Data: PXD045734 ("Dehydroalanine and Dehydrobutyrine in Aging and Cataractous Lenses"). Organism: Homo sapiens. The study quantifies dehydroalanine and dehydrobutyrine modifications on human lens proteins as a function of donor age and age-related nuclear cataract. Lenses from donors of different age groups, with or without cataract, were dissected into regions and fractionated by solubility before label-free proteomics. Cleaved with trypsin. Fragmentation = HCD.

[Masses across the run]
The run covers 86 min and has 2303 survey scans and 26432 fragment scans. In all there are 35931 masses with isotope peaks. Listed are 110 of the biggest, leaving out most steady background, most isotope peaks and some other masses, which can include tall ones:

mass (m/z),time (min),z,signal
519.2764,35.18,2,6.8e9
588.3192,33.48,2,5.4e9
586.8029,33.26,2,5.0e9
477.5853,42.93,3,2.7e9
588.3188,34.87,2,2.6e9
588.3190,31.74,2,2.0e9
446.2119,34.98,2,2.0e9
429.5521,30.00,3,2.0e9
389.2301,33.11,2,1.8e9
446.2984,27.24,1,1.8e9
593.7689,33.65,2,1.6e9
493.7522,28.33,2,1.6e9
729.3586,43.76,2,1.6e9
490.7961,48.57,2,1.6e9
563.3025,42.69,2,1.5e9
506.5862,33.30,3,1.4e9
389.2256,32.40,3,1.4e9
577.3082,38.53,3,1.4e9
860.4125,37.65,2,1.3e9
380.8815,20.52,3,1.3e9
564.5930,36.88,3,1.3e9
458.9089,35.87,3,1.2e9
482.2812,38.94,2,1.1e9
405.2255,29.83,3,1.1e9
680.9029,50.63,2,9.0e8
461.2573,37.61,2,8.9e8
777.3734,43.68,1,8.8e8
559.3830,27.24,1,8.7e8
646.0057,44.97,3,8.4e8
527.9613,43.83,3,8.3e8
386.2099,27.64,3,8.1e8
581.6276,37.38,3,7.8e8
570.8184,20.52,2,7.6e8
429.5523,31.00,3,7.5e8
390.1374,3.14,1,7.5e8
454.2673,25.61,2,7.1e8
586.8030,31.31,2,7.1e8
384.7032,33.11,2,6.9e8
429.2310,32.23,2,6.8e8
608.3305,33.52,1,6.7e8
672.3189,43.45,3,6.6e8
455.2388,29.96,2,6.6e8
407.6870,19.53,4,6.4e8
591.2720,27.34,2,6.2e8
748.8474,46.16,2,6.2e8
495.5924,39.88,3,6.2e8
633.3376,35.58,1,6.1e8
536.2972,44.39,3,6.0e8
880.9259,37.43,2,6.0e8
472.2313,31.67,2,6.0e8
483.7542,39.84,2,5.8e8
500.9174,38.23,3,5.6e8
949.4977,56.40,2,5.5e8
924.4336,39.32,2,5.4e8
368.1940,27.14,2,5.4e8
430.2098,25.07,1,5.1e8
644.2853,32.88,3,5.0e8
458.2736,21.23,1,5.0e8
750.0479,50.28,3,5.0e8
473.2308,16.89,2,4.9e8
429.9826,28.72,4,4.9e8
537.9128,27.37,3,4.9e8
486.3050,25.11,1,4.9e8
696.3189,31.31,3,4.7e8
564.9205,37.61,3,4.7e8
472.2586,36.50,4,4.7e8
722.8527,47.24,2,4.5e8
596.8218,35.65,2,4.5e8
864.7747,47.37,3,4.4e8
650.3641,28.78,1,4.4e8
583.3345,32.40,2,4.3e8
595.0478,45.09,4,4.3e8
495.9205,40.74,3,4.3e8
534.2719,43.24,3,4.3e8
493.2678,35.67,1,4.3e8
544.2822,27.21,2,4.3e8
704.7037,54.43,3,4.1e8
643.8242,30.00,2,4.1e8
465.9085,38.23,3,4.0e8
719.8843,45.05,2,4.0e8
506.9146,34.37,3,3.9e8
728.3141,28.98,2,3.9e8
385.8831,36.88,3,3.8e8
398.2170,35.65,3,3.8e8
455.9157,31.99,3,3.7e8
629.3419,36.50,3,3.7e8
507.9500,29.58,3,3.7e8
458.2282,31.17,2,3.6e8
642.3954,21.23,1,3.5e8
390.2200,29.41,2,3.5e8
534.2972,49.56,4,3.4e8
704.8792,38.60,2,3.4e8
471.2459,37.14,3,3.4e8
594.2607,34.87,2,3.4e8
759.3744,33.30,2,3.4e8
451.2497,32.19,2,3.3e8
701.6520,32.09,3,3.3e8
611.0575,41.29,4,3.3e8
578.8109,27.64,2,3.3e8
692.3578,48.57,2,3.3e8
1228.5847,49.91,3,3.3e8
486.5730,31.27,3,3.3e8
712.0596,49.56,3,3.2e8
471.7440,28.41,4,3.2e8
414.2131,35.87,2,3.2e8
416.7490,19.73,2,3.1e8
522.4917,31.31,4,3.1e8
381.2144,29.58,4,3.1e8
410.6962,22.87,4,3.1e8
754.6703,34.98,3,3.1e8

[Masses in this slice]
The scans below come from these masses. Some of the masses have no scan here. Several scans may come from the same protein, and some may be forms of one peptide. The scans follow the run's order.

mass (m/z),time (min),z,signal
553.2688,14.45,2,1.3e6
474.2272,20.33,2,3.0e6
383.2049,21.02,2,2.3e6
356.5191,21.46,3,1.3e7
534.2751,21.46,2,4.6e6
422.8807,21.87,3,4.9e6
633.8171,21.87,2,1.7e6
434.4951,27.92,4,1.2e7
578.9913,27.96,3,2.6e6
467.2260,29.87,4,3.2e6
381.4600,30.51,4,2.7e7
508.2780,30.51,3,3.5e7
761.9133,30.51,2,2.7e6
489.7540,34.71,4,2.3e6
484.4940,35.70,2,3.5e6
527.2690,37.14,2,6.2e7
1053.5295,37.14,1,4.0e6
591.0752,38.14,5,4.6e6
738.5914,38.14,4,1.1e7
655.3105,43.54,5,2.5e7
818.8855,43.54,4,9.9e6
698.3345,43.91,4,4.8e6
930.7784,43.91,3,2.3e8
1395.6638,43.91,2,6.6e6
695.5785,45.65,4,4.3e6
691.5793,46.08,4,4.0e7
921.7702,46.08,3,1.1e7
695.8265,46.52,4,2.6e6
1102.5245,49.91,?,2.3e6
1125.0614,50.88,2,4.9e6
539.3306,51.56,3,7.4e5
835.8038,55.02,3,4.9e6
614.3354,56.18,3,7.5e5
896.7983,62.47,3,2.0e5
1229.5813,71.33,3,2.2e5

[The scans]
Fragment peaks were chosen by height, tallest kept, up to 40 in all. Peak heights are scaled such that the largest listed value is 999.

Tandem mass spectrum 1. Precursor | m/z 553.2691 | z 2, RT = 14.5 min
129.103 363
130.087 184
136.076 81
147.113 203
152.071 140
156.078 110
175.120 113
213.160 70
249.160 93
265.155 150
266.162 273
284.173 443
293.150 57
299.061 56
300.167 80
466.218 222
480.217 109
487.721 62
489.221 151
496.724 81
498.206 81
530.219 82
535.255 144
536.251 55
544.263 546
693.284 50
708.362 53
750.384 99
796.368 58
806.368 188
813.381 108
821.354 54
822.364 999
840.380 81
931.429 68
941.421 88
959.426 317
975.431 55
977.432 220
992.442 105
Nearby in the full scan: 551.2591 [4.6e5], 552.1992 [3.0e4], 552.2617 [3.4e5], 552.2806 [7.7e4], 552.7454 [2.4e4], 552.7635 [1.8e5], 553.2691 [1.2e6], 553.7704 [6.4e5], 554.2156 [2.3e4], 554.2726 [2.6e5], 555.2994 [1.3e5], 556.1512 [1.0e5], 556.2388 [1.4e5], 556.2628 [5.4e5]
Assignments: no ion series assigned
Likeliest peptide: unknown

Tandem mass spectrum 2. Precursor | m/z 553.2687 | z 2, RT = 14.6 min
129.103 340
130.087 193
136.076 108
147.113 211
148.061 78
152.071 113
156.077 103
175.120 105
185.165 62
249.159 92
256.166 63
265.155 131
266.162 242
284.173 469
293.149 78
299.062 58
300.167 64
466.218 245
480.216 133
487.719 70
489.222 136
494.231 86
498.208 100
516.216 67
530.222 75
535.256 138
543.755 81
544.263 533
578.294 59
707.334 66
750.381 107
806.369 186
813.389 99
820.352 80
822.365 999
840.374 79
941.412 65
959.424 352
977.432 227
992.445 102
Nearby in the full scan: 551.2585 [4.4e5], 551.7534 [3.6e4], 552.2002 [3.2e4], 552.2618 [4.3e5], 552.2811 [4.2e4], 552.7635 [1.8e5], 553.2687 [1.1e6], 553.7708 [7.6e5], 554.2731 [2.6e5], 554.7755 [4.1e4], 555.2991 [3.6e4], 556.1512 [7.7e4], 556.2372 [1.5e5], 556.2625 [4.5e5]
Assignments: no ion series assigned
Likeliest peptide: not identified

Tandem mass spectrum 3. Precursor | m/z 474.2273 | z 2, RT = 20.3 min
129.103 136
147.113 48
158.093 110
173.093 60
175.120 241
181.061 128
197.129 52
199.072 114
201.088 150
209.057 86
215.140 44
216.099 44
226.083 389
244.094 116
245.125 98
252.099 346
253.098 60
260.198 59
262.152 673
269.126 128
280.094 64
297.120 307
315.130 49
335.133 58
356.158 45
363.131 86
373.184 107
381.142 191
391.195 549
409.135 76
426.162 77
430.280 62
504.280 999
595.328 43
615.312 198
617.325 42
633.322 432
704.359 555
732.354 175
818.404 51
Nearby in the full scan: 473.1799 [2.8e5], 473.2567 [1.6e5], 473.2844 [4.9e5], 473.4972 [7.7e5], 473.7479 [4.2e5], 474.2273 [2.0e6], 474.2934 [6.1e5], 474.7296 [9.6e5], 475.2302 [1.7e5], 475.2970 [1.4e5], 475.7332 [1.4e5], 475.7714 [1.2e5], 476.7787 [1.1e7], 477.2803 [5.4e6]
Assignments: 175.120 [y1]; 262.152 [y2]; 391.195 [y3]; 504.280 [y4]; 633.322 [y5]; 704.359 [y6]; 818.404 [y7]; 244.094 [b2]; 315.130 [b3]; 158.093 [y1-NH3]; 245.125 [y2-NH3]; 373.184 [y3-H2O]; 615.312 [y5-H2O]; 226.083 [b2-H2O]; 297.120 [b3-H2O]; 426.162 [b4-H2O]; 216.099 [a2]; 173.093 [internal AE-CO]; 201.088 [internal AE]
Likeliest peptide: ENAELESR, probability 99%

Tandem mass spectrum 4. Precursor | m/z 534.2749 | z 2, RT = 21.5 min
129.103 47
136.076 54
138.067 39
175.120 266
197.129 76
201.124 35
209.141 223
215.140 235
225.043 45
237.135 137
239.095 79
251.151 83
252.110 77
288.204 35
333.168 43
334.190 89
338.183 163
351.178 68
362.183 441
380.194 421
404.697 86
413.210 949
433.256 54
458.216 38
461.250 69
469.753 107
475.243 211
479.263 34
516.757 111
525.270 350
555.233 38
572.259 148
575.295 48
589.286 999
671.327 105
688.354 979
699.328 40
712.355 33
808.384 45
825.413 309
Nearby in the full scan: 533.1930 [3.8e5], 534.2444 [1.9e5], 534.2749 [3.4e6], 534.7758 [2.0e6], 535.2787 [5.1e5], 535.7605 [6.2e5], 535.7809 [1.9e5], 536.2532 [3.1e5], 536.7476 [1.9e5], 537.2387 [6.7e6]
Assignments: 175.120 [y1]; 338.183 [y2]; 475.243 [y3]; 589.286 [y4]; 688.354 [y5]; 825.413 [y6]; 413.210 [y6(2+)]; 469.753 [y7(2+)]; 380.194 [b3]; 479.263 [b4]; 458.216 [y3-NH3]; 572.259 [y4-NH3]; 671.327 [y5-NH3]; 808.384 [y6-NH3]; 404.697 [y6-NH3(2+)]; 362.183 [b3-H2O]; 461.250 [b4-H2O]; 575.295 [b5-H2O]; 712.355 [b6-H2O]; 215.140 [a2]; 525.270 [precursor-H2O(2+)]; 209.141 [internal HV-CO]; 237.135 [internal HV]; 251.151 [internal LH]; 252.110 [internal NH]; 351.178 [internal HVN]; 136.076 [imm(Y)]
Likeliest peptide: ELHVNHYR, probability 99%
Source protein: Lactase-like protein (LCTL, Q6UWM7)

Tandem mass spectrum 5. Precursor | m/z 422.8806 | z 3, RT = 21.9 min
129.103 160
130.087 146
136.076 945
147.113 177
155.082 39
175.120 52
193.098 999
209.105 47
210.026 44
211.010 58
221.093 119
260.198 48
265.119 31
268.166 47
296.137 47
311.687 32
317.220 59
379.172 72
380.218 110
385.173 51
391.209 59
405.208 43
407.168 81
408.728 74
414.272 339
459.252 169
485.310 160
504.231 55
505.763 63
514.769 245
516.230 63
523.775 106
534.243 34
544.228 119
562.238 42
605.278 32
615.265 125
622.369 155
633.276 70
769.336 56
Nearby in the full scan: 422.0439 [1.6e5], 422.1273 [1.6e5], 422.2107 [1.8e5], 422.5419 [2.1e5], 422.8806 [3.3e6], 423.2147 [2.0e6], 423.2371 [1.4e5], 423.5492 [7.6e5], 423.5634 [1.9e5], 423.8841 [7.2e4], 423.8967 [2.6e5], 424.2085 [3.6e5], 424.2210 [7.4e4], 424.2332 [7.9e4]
Assignments: 147.113 [y1]; 260.198 [y2]; 317.220 [y3]; 414.272 [y4]; 485.310 [y5]; 622.369 [y6]; 311.687 [y6(2+)]; 380.218 [y7(2+)]; 408.728 [y8(2+)]; 459.252 [y9(2+)]; 523.775 [y10(2+)]; 221.093 [b2]; 129.103 [y1-H2O]; 130.087 [y1-NH3]; 514.769 [y10-H2O(2+)]; 193.098 [a2]; 155.082 [internal PG]; 209.105 [internal HA]; 268.166 [internal PGL]; 296.137 [internal TGH]; 136.076 [imm(Y)]
Likeliest peptide: GYETGHHAPGLK, probability 99%
Source protein: Lactase-like protein (LCTL, Q6UWM7)

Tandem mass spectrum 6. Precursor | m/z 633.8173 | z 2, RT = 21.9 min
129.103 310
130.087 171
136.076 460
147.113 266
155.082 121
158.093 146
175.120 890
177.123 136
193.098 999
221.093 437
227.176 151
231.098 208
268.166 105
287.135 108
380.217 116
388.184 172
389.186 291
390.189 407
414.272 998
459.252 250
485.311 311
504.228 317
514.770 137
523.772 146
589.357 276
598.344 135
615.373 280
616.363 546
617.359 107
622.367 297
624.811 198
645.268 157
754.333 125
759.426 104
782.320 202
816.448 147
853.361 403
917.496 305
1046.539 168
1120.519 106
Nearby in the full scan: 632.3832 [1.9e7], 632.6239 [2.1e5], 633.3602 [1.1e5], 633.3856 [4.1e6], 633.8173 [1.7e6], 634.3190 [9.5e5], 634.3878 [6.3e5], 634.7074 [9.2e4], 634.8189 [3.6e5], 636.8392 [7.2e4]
The same neutral mass as scan 5, at another charge and at about the same time. Shared peaks include scan 5's b2, y1, y4, y5, y6, y7(2+), y9(2+) and y10(2+).
Assignments: 147.113 [y1]; 414.272 [y4]; 485.311 [y5]; 622.367 [y6]; 759.426 [y7]; 380.217 [y7(2+)]; 816.448 [y8]; 917.496 [y9]; 459.252 [y9(2+)]; 1046.539 [y10]; 523.772 [y10(2+)]; 221.093 [b2]; 645.268 [b6]; 782.320 [b7]; 853.361 [b8]; 1120.519 [b11]; 129.103 [y1-H2O]; 130.087 [y1-NH3]; 514.770 [y10-H2O(2+)]; 193.098 [a2]; 754.333 [a7]; 624.811 [precursor-H2O(2+)]; 155.082 [internal PG]; 231.098 [internal ET]; 268.166 [internal PGL]; 136.076 [imm(Y)]
Likeliest peptide: GYETGHHAPGLK, probability 99%
Source protein: Lactase-like protein (LCTL, Q6UWM7)

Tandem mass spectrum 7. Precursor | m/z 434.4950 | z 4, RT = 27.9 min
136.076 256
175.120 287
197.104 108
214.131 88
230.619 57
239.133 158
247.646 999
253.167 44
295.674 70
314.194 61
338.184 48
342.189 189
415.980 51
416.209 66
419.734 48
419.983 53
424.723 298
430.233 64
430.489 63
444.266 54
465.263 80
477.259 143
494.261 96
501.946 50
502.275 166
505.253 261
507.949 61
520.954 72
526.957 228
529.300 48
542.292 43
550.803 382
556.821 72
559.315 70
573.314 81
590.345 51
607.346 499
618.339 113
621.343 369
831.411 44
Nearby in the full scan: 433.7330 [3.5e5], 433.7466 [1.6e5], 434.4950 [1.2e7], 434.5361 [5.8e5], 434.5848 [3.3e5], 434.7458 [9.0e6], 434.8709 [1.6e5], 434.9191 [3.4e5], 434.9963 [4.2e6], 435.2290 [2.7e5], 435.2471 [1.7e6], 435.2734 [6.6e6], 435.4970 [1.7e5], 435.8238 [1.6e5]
Assignments: 175.120 [y1]; 247.646 [y3(2+)]; 424.723 [y6(2+)]; 559.315 [y8(2+)]; 465.263 [y10(3+)]; 507.949 [y11(3+)]; 214.131 [b2]; 342.189 [b3]; 505.253 [b4]; 618.339 [b5]; 444.266 [b7(2+)]; 556.821 [b9(2+)]; 621.343 [b10(2+)]; 520.954 [b12(3+)]; 477.259 [y3-NH3]; 239.133 [y3-NH3(2+)]; 831.411 [y6-NH3]; 416.209 [y6-NH3(2+)]; 494.261 [y7-NH3(2+)]; 550.803 [y8-NH3(2+)]; 607.346 [y9-NH3(2+)]; 197.104 [b2-NH3]; 314.194 [a3]; 590.345 [a5]; 430.233 [precursor-NH3(4+)]; 136.076 [imm(Y)]
Likeliest peptide: GRQYLLRPQEYRR, probability 99%
Source protein: Gamma-crystallin C (CRYGC, P07315)

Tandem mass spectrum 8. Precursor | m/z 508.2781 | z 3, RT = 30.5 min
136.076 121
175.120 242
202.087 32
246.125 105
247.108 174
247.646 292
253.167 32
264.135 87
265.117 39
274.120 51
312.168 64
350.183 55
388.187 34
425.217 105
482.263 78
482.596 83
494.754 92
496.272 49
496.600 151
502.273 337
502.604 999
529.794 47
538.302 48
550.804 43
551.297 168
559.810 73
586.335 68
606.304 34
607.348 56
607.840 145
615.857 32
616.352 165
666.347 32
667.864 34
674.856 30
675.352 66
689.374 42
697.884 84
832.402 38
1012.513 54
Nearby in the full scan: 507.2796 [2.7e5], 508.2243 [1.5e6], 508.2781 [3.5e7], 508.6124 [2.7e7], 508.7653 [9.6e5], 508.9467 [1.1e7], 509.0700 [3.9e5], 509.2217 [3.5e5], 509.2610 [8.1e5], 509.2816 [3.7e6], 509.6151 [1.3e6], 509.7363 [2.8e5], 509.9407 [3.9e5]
Assignments: 175.120 [y1]; 247.646 [y3(2+)]; 312.168 [y4(2+)]; 425.217 [y6(2+)]; 559.810 [y8(2+)]; 616.352 [y9(2+)]; 697.884 [y10(2+)]; 674.856 [b10(2+)]; 606.304 [y4-NH3]; 832.402 [y6-NH3]; 494.754 [y7-NH3(2+)]; 550.804 [y8-H2O(2+)]; 551.297 [y8-NH3(2+)]; 607.348 [y9-H2O(2+)]; 607.840 [y9-NH3(2+)]; 689.374 [y10-NH3(2+)]; 274.120 [b2-H2O]; 388.187 [b3-NH3]; 1012.513 [b8-NH3]; 666.347 [b10-NH3(2+)]; 264.135 [a2]; 502.273 [precursor-H2O(3+)]; 502.604 [precursor-NH3(3+)]; 136.076 [imm(Y)]
Likeliest peptide: QYLLRPQ[+0.9840]EYRR, probability 98%
Source protein: Gamma-crystallin C (CRYGC, P07315)

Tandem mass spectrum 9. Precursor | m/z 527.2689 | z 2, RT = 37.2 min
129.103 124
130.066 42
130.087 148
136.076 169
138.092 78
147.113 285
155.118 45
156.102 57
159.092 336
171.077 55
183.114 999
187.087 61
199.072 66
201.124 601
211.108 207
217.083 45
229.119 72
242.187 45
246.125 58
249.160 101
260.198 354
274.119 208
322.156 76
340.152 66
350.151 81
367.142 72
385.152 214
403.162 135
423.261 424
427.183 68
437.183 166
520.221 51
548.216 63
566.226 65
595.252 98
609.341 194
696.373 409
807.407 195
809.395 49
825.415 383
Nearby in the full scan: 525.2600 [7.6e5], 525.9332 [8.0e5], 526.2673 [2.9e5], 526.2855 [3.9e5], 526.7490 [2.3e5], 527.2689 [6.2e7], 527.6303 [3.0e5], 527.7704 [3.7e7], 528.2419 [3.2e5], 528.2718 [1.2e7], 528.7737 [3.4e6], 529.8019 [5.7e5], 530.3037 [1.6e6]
Assignments: 147.113 [y1]; 260.198 [y2]; 423.261 [y3]; 609.341 [y4]; 696.373 [y5]; 825.415 [y6]; 229.119 [b2]; 129.103 [y1-H2O]; 130.087 [y1-NH3]; 242.187 [y2-H2O]; 807.407 [y6-H2O]; 211.108 [b2-H2O]; 340.152 [b3-H2O]; 427.183 [b4-H2O]; 201.124 [a2]; 199.072 [internal ES-H2O]; 217.083 [internal ES]; 246.125 [internal SW-CO]; 274.119 [internal SW]; 322.156 [internal WY-CO]; 350.151 [internal WY]; 385.152 [internal ESW-H2O]; 403.162 [internal ESW]; 437.183 [internal SWY]; 566.226 [internal ESWY]; 136.076 [imm(Y)]; 159.092 [imm(W)]
Likeliest peptide: EVESWYLK, probability 99%
Source protein: Lactase-like protein (LCTL, Q6UWM7)

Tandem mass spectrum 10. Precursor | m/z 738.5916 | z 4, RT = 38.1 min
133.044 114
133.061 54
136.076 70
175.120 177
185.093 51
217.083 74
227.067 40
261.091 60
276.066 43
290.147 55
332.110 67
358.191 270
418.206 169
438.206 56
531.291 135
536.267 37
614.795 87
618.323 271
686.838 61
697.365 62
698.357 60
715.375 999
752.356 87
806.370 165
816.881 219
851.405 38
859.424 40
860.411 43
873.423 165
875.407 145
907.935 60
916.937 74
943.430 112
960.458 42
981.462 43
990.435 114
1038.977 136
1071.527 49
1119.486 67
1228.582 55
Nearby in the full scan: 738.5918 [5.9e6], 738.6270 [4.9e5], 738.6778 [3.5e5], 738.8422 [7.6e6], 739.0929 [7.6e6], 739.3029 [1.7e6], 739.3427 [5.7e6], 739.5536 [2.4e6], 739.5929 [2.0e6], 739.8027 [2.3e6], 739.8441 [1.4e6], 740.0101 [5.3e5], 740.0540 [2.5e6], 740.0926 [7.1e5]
Assignments: 175.120 [y1]; 290.147 [y2]; 418.206 [y3]; 531.291 [y4]; 618.323 [y5]; 715.375 [y6]; 358.191 [y6(2+)]; 875.407 [y7]; 438.206 [y7(2+)]; 990.435 [y8]; 1119.486 [y9]; 806.370 [b6]; 943.430 [b7]; 1071.527 [b8]; 536.267 [b8(2+)]; 686.838 [b11(2+)]; 752.356 [b12(2+)]; 816.881 [b13(2+)]; 873.423 [b14(2+)]; 916.937 [b15(2+)]; 981.462 [b16(2+)]; 1038.977 [b17(2+)]; 697.365 [y6-H2O]; 907.935 [b15-H2O(2+)]; 185.093 [internal PS]; 217.083 [internal SE]; 261.091 [internal ME]; 276.066 [internal DC[+57.0215]]; 332.110 [internal SED]; 133.044 [imm(C(cam))]; 136.076 [imm(Y)]
Likeliest peptide: LYEREDHKGLMMELSEDC[+57.0215]PSIQDR, probability 99%
Source protein: Gamma-crystallin C (CRYGC, P07315)

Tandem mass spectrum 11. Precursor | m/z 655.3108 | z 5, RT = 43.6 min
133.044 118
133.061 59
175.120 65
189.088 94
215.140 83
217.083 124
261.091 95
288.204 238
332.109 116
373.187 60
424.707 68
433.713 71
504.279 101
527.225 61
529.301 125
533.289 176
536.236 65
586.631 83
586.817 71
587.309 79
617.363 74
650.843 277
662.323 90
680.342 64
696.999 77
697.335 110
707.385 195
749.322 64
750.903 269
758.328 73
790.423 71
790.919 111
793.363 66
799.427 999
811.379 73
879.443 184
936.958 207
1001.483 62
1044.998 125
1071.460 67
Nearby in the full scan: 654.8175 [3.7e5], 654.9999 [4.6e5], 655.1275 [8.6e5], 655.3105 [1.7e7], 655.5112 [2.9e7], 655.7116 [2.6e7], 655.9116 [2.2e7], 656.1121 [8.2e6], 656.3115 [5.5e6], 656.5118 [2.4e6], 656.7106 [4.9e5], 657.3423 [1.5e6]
Assignments: 175.120 [y1]; 288.204 [y2]; 504.279 [y4]; 617.363 [y5]; 529.301 [y8(2+)]; 586.817 [y9(2+)]; 650.843 [y10(2+)]; 707.385 [y11(2+)]; 750.903 [y12(2+)]; 799.427 [y13(2+)]; 533.289 [y13(3+)]; 879.443 [y14(2+)]; 586.631 [y14(3+)]; 936.958 [y15(2+)]; 1001.483 [y16(2+)]; 1044.998 [y17(2+)]; 696.999 [y17(3+)]; 680.342 [b6]; 811.379 [b7]; 1071.460 [b9]; 536.236 [b9(2+)]; 758.328 [b13(2+)]; 790.423 [y13-H2O(2+)]; 790.919 [y13-NH3(2+)]; 662.323 [b6-H2O]; 793.363 [b7-H2O]; 527.225 [b9-H2O(2+)]; 749.322 [b13-H2O(2+)]; 217.083 [a2]; 261.091 [internal ME]; 332.109 [internal SED]; 133.044 [imm(C(cam))]; 697.335 [y17(3+) M+1]
Likeliest peptide: EDHKGLMMELSEDC[+57.0215]PSIQDRFHLSEIR, probability 99%
Source protein: Gamma-crystallin C (CRYGC, P07315)

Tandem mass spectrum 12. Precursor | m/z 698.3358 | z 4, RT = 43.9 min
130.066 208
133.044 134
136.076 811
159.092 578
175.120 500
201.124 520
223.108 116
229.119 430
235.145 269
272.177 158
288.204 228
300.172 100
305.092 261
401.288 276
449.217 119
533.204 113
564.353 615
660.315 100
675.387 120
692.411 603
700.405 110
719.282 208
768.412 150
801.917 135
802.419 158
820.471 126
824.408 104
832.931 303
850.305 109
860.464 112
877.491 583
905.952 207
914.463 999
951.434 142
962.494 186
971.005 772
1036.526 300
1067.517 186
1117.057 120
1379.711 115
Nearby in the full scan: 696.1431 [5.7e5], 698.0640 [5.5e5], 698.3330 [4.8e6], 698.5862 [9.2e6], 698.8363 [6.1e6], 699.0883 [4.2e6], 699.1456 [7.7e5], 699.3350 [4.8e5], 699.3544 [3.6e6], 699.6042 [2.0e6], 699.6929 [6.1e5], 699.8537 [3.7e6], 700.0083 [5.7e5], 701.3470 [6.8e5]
Assignments: 175.120 [y1]; 288.204 [y2]; 401.288 [y3]; 564.353 [y4]; 692.411 [y5]; 820.471 [y6]; 877.491 [y7]; 1379.711 [y11]; 768.412 [y12(2+)]; 832.931 [y13(2+)]; 914.463 [y14(2+)]; 971.005 [y15(2+)]; 1036.526 [y16(2+)]; 229.119 [b2]; 533.204 [b5]; 719.282 [b6]; 675.387 [y5-NH3]; 860.464 [y7-NH3]; 905.952 [y14-NH3(2+)]; 962.494 [y15-NH3(2+)]; 201.124 [a2]; 305.092 [internal SGC[+57.0215]]; 449.217 [internal YER]; 133.044 [imm(C(cam))]; 136.076 [imm(Y)]; 159.092 [imm(W)]
Likeliest peptide: VESGC[+57.0215]WMLYERPNYQGQQYLLR, probability 99%
Source protein: Gamma-crystallin C (CRYGC, P07315)

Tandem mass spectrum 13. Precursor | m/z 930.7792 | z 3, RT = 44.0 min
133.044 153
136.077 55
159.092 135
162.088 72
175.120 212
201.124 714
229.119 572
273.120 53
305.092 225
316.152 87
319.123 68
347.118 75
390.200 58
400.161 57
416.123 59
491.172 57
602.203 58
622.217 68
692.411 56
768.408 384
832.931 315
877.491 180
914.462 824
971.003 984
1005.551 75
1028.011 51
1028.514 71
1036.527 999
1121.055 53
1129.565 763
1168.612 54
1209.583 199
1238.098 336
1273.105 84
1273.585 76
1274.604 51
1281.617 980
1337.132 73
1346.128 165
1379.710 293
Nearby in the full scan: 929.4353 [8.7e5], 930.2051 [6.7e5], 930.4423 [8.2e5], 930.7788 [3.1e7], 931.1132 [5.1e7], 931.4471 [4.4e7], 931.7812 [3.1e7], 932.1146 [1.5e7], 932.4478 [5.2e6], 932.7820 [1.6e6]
Same neutral mass as scan 12, in a different charge state and at about the same time. The peaks in common include that scan's y5, y7, y11, y12(2+), y13(2+), y14(2+), y15(2+) and y16(2+).
Assignments: 175.120 [y1]; 692.411 [y5]; 877.491 [y7]; 1005.551 [y8]; 1168.612 [y9]; 1379.710 [y11]; 768.408 [y12(2+)]; 832.931 [y13(2+)]; 914.462 [y14(2+)]; 971.003 [y15(2+)]; 1036.527 [y16(2+)]; 1129.565 [y17(2+)]; 1209.583 [y18(2+)]; 1238.098 [y19(2+)]; 1281.617 [y20(2+)]; 1346.128 [y21(2+)]; 229.119 [b2]; 316.152 [b3]; 1028.011 [y16-NH3(2+)]; 1121.055 [y17-NH3(2+)]; 1273.105 [y20-NH3(2+)]; 1337.132 [y21-H2O(2+)]; 201.124 [a2]; 305.092 [internal SGC[+57.0215]]; 319.123 [internal C[+57.0215]W-CO]; 347.118 [internal C[+57.0215]W]; 491.172 [internal SGC[+57.0215]W]; 133.044 [imm(C(cam))]; 136.077 [imm(Y)]; 159.092 [imm(W)]; 1028.514 [y16-NH3(2+) M+1]
Likeliest peptide: VESGC[+57.0215]WMLYERPNYQGQQYLLR, probability 99%
Source protein: Gamma-crystallin C (CRYGC, P07315)

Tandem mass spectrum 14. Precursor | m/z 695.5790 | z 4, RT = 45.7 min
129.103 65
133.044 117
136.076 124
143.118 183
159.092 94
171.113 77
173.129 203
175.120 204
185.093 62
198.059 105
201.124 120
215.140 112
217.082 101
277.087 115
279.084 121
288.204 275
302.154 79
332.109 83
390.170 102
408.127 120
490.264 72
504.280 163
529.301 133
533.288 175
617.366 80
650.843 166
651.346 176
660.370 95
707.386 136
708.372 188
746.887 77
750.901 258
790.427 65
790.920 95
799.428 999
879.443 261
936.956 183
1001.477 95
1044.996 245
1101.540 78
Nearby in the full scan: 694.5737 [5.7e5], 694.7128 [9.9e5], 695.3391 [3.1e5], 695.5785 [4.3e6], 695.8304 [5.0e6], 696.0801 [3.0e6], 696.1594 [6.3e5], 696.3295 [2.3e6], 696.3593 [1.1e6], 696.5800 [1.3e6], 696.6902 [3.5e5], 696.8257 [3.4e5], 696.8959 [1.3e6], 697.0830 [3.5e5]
Compared with scan 11, this peptide measures about 493.23 Da lighter. The peaks in common include scan 11's y11(2+), y12(2+), y13(2+), y13(3+), y14(2+), y15(2+), y16(2+) and y17(2+).
Assignments: 175.120 [y1]; 288.204 [y2]; 504.280 [y4]; 617.366 [y5]; 529.301 [y8(2+)]; 650.843 [y10(2+)]; 707.386 [y11(2+)]; 750.901 [y12(2+)]; 799.428 [y13(2+)]; 533.288 [y13(3+)]; 879.443 [y14(2+)]; 936.956 [y15(2+)]; 1001.477 [y16(2+)]; 1044.996 [y17(2+)]; 1101.540 [y18(2+)]; 171.113 [b2]; 302.154 [b3]; 790.427 [y13-H2O(2+)]; 790.920 [y13-NH3(2+)]; 143.118 [a2]; 173.129 [internal LS-CO]; 185.093 [internal PS]; 201.124 [internal LS]; 217.082 [internal SE]; 277.087 [internal M[+15.9949]E]; 279.084 [internal MM[+15.9949]]; 332.109 [internal SED]; 390.170 [internal M[+15.9949]EL]; 408.127 [internal MM[+15.9949]E]; 133.044 [imm(C(cam))]; 651.346 [y10(2+) M+1]
Likeliest peptide: GLMM[+15.9949]ELSEDC[+57.0215]PSIQDRFHLSEIR, probability 90%; GLM[+15.9949]MELSEDC[+57.0215]PSIQDRFHLSEIR, probability 5%
Source protein: Gamma-crystallin C (CRYGC, P07315)

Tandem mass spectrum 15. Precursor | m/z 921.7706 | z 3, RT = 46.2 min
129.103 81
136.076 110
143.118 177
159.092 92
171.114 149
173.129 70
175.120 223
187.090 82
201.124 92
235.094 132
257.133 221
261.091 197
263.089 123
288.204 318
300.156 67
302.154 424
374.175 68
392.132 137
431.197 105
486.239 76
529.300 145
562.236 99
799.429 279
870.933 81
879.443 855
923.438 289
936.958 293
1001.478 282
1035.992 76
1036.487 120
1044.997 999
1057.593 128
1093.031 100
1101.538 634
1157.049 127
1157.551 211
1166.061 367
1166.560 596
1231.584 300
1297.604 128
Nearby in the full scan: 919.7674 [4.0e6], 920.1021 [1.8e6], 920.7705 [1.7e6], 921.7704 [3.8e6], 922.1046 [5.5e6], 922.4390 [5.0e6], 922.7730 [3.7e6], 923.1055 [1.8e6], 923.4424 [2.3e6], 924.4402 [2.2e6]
Relative to scan 14, this peptide measures about 16.00 Da lighter. Recurring here: scan 14's y2, y8(2+), y13(2+), y14(2+), y15(2+), y16(2+), y17(2+) and y18(2+).
Assignments: 175.120 [y1]; 288.204 [y2]; 1057.593 [y8]; 529.300 [y8(2+)]; 799.429 [y13(2+)]; 879.443 [y14(2+)]; 936.958 [y15(2+)]; 1001.478 [y16(2+)]; 1044.997 [y17(2+)]; 1101.538 [y18(2+)]; 1166.061 [y19(2+)]; 1231.584 [y20(2+)]; 171.114 [b2]; 302.154 [b3]; 562.236 [b5]; 870.933 [y14-NH3(2+)]; 1035.992 [y17-H2O(2+)]; 1036.487 [y17-NH3(2+)]; 1093.031 [y18-NH3(2+)]; 1157.049 [y19-H2O(2+)]; 1157.551 [y19-NH3(2+)]; 143.118 [a2]; 173.129 [internal LS-CO]; 201.124 [internal LS]; 235.094 [internal MM-CO]; 261.091 [internal ME]; 263.089 [internal MM]; 374.175 [internal MEL]; 392.132 [internal MME]; 1166.560 [y19(2+) M+1]
Likeliest peptide: GLMMELSEDC[+57.0215]PSIQDRFHLSEIR, probability 99%
Source protein: Gamma-crystallin C (CRYGC, P07315)

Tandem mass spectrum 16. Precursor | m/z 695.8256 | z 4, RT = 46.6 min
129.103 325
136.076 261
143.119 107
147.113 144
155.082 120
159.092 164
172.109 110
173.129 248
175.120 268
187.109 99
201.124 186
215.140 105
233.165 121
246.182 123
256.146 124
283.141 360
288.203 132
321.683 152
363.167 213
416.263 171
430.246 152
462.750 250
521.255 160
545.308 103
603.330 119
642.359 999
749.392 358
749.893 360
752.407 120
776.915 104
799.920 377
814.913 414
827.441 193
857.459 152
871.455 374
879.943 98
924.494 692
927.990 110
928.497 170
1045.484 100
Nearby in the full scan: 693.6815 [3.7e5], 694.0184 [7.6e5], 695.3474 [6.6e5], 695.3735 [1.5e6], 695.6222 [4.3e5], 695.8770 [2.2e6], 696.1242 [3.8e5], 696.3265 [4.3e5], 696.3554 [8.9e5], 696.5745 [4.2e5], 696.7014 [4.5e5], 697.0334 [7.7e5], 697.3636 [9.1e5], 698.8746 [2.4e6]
Assignments: 175.120 [y1]; 288.203 [y2]; 799.920 [y13(2+)]; 879.943 [y14(2+)]; 1045.484 [y17(2+)]; 143.119 [a2]
Likeliest peptide: GLMM[+15.9949]ELSEDC[+57.0215]PSIQ[+0.9840]DRFHLSEIR, probability 25%; GLM[+15.9949]MELSEDC[+57.0215]PSIQ[+0.9840]DRFHLSEIR, probability 25%
Source protein: Gamma-crystallin C (CRYGC, P07315), if the peptide is right

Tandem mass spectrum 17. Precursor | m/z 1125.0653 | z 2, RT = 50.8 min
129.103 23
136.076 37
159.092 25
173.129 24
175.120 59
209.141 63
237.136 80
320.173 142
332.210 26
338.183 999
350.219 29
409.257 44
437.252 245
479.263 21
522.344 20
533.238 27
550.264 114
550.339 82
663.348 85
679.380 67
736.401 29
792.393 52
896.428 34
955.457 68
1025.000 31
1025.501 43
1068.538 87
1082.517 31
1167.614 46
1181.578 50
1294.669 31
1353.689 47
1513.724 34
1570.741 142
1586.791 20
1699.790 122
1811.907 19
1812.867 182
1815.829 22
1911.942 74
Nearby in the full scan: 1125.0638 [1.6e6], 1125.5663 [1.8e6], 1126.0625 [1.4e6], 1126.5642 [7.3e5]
Assignments: 175.120 [y1]; 550.264 [y4]; 663.348 [y5]; 792.393 [y6]; 955.457 [y7]; 1068.538 [y8]; 1167.614 [y9]; 1353.689 [y10]; 1513.724 [y11]; 1570.741 [y12]; 1699.790 [y13]; 1812.867 [y14]; 1025.000 [y16(2+)]; 338.183 [b3]; 437.252 [b4]; 550.339 [b5]; 679.380 [b6]; 736.401 [b7]; 896.428 [b8]; 1082.517 [b9]; 1181.578 [b10]; 1294.669 [b11]; 1911.942 [b16]; 533.238 [y4-NH3]; 320.173 [b3-H2O]; 173.129 [a2]; 409.257 [a4]; 522.344 [a5]; 209.141 [internal HV-CO]; 237.136 [internal HV]; 350.219 [internal LHV]; 479.263 [internal HVLE]; 136.076 [imm(Y)]; 159.092 [imm(W)]; 1025.501 [y16(2+) M+1]
Likeliest peptide: SLHVLEGC[+57.0215]WVLYELPN[+0.9840]YR, probability 30%
Source protein: Gamma-crystallin C (CRYGC, P07315), if the peptide is right

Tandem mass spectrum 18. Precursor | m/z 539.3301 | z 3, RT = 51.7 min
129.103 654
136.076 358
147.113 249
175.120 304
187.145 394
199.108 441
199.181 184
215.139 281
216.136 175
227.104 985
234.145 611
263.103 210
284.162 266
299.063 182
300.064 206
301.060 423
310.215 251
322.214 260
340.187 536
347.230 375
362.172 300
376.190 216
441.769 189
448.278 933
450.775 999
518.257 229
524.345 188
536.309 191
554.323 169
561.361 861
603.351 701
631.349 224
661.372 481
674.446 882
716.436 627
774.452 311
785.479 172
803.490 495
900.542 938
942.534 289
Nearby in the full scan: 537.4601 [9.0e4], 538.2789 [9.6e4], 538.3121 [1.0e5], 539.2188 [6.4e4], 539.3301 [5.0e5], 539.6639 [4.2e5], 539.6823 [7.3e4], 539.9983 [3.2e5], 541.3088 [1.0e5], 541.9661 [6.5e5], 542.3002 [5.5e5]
Assignments: 147.113 [y1]; 234.145 [y2]; 347.230 [y3]; 448.278 [y4]; 561.361 [y5]; 674.446 [y6]; 803.490 [y7]; 900.542 [y8]; 450.775 [y8(2+)]; 603.351 [b5]; 716.436 [b6]; 942.534 [b8]; 129.103 [y1-H2O]; 216.136 [y2-H2O]; 785.479 [y7-H2O]; 441.769 [y8-H2O(2+)]; 187.145 [internal IT-CO]; 199.108 [internal PE-CO]; 215.139 [internal IT]; 227.104 [internal PE]; 263.103 [internal N[+0.9840]F]; 340.187 [internal LPE]; 362.172 [internal VN[+0.9840]F]; 376.190 [internal N[+0.9840]FL]; 554.323 [internal PEIIT]
Likeliest peptide: LKVN[+0.9840]FLPEIITLSK, probability 90%
Source protein: Cytoplasmic dynein 1 heavy chain 1 (DYNC1H1, Q14204)

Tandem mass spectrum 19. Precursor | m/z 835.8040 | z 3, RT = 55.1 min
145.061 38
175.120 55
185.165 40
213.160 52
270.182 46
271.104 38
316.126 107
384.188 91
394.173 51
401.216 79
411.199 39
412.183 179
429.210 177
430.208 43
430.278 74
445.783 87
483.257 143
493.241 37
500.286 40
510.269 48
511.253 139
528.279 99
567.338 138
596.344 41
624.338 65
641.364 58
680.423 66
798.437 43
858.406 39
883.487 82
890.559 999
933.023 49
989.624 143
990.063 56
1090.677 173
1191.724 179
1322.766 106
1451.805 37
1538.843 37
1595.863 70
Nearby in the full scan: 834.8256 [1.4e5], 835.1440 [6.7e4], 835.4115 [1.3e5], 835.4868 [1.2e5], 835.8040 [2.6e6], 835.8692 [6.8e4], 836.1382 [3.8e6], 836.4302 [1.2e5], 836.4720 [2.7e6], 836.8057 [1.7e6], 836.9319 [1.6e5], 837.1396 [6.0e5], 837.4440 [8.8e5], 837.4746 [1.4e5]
Assignments: 175.120 [y1]; 430.278 [y4]; 567.338 [y5]; 680.423 [y6]; 890.559 [y8]; 445.783 [y8(2+)]; 989.624 [y9]; 1090.677 [y10]; 1191.724 [y11]; 1322.766 [y12]; 1451.805 [y13]; 1538.843 [y14]; 1595.863 [y15]; 798.437 [y15(2+)]; 883.487 [y17(2+)]; 933.023 [y18(2+)]; 145.061 [b2]; 316.126 [b4]; 429.210 [b5]; 528.279 [b6]; 641.364 [b7]; 411.199 [b5-H2O]; 412.183 [b5-NH3]; 510.269 [b6-H2O]; 511.253 [b6-NH3]; 624.338 [b7-NH3]; 401.216 [a5]; 500.286 [a6]; 185.165 [internal LV-CO]; 213.160 [internal LV]; 270.182 [internal LVG]
Likeliest peptide: SGGNLVLVGLGSEMTTVPLLHAAIR, probability 99%
Source protein: Sorbitol dehydrogenase (SORD, Q00796)

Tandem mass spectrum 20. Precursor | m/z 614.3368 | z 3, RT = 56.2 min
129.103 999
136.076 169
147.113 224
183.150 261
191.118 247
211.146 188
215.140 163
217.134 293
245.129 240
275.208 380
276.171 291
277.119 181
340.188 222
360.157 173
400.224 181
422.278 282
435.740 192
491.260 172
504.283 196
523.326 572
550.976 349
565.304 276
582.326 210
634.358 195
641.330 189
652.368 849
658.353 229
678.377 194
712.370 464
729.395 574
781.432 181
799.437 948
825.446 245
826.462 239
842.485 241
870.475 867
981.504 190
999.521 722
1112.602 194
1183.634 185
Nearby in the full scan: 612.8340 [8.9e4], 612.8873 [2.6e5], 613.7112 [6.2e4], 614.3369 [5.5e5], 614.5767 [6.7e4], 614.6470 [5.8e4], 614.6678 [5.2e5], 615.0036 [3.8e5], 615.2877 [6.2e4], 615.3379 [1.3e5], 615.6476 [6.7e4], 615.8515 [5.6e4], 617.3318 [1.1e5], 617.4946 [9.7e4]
Assignments: 147.113 [y1]; 275.208 [y2]; 422.278 [y3]; 523.326 [y4]; 652.368 [y5]; 799.437 [y6]; 400.224 [y6(2+)]; 870.475 [y7]; 435.740 [y7(2+)]; 999.521 [y8]; 1112.602 [y9]; 1183.634 [y10]; 550.976 [y14(3+)]; 658.353 [b5]; 729.395 [b6]; 842.485 [b7]; 129.103 [y1-H2O]; 634.358 [y5-H2O]; 781.432 [y6-H2O]; 981.504 [y8-H2O]; 491.260 [y8-H2O(2+)]; 641.330 [b5-NH3]; 712.370 [b6-NH3]; 825.446 [b7-NH3]; 183.150 [internal PL-CO]; 211.146 [internal PL]; 276.171 [internal FK]; 277.119 [internal FE]; 340.188 [internal PLE]
Likeliest peptide: [+43.0058]-FPLEKALEAFETFKK, probability 55%; FPLEK[+43.0058]ALEAFETFKK, probability 20%
Source protein: Sorbitol dehydrogenase (SORD, Q00796), if the peptide is right

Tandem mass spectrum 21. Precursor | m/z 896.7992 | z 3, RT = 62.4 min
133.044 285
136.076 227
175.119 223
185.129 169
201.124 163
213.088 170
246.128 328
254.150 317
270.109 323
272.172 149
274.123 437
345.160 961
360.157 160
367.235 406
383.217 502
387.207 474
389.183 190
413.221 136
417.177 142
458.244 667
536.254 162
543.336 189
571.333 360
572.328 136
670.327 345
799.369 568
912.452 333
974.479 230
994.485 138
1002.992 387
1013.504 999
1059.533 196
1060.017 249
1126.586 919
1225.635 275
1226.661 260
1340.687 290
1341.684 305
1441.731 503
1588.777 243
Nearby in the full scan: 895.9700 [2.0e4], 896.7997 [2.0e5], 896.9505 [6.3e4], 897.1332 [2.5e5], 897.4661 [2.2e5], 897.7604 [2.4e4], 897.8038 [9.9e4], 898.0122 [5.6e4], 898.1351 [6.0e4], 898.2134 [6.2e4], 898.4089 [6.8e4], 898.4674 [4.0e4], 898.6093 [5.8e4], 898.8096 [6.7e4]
Assignments: 175.119 [y1]; 383.217 [y3]; 670.327 [y6]; 799.369 [y7]; 912.452 [y8]; 1013.504 [y9]; 1126.586 [y10]; 1340.687 [y12]; 1441.731 [y13]; 974.479 [y17(2+)]; 1002.992 [y18(2+)]; 1059.533 [y19(2+)]; 185.129 [b2]; 345.160 [b3]; 458.244 [b4]; 571.333 [b5]; 994.485 [y18-NH3(2+)]; 543.336 [a5]; 213.088 [internal PD]; 246.128 [internal LC[+57.0215]-CO]; 270.109 [internal GPD]; 274.123 [internal LC[+57.0215]]; 360.157 [internal PDF]; 387.207 [internal LC[+57.0215]L]; 417.177 [internal GPDF]; 133.044 [imm(C(cam))]; 1341.684 [y12 M+1]
Likeliest peptide: ALC[+57.0215]LLLGPDFFTDVITIETADHAR, probability 99%
Source protein: Major vault protein (MVP, Q14764)

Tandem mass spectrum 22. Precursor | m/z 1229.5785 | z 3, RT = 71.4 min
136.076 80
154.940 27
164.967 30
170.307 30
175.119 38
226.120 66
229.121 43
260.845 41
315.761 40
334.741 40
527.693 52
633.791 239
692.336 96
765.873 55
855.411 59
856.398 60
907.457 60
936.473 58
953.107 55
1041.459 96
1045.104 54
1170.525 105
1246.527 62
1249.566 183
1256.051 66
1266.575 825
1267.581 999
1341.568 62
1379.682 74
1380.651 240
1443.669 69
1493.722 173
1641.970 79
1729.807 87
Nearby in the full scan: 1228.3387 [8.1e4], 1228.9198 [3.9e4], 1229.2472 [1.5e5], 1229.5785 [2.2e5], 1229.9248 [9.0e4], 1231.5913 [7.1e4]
Assignments: no ion series assigned
Likeliest peptide: none found

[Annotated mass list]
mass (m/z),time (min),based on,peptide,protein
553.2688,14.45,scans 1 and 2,unassigned,-
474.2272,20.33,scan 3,ENAELESR,-
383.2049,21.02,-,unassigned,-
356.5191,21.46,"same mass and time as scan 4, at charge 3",ELHVNHYR,LCTL
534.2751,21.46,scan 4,ELHVNHYR,LCTL
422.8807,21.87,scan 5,GYETGHHAPGLK,LCTL
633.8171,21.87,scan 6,GYETGHHAPGLK,LCTL
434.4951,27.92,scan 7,GRQYLLRPQEYRR,CRYGC
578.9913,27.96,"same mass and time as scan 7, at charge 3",GRQYLLRPQEYRR,CRYGC
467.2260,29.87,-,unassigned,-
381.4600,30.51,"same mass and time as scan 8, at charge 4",QYLLRPQ[+0.9840]EYRR,CRYGC
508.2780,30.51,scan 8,QYLLRPQ[+0.9840]EYRR,CRYGC
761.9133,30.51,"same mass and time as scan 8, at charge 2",QYLLRPQ[+0.9840]EYRR,CRYGC
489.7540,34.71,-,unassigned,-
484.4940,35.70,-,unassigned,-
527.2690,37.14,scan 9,EVESWYLK,LCTL
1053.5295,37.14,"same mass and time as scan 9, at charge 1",EVESWYLK,LCTL
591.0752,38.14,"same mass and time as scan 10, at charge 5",LYEREDHKGLMMELSEDC[+57.0215]PSIQDR,CRYGC
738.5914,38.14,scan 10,LYEREDHKGLMMELSEDC[+57.0215]PSIQDR,CRYGC
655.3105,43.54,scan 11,EDHKGLMMELSEDC[+57.0215]PSIQDRFHLSEIR,CRYGC
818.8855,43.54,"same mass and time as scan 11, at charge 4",EDHKGLMMELSEDC[+57.0215]PSIQDRFHLSEIR,CRYGC
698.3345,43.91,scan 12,VESGC[+57.0215]WMLYERPNYQGQQYLLR,CRYGC
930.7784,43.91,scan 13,VESGC[+57.0215]WMLYERPNYQGQQYLLR,CRYGC
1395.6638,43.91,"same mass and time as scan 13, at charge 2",VESGC[+57.0215]WMLYERPNYQGQQYLLR,CRYGC
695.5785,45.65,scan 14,GLMM[+15.9949]ELSEDC[+57.0215]PSIQDRFHLSEIR (site uncertain),CRYGC
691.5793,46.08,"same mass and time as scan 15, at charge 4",GLMMELSEDC[+57.0215]PSIQDRFHLSEIR,CRYGC
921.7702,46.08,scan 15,GLMMELSEDC[+57.0215]PSIQDRFHLSEIR,CRYGC
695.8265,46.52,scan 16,GLMM[+15.9949]ELSEDC[+57.0215]PSIQ[+0.9840]DRFHLSEIR (only a guess),"CRYGC, if the peptide is right"
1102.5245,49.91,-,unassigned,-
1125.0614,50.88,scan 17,SLHVLEGC[+57.0215]WVLYELPN[+0.9840]YR (only a guess),"CRYGC, if the peptide is right"
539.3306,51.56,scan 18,LKVN[+0.9840]FLPEIITLSK,DYNC1H1
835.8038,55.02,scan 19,SGGNLVLVGLGSEMTTVPLLHAAIR,SORD
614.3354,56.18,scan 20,[+43.0058]-FPLEKALEAFETFKK (uncertain),"SORD, if the peptide is right"
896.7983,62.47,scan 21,ALC[+57.0215]LLLGPDFFTDVITIETADHAR,MVP
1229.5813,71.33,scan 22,unassigned,-

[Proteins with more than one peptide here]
- Scans 4, 5, 6 and 9: 3 peptides of Lactase-like protein (LCTL, Q6UWM7). These scans cover residues 102-109, 209-220 and 508-515 of its 567 residues.
- Scans 7, 8, 10, 11, 12, 13, 14 and 15: 6 peptides of Gamma-crystallin C (CRYGC, P07315). These scans cover residues 38-59, 92-122 and 141-153 of its 174 residues. Scans 16 and 17 may belong here too.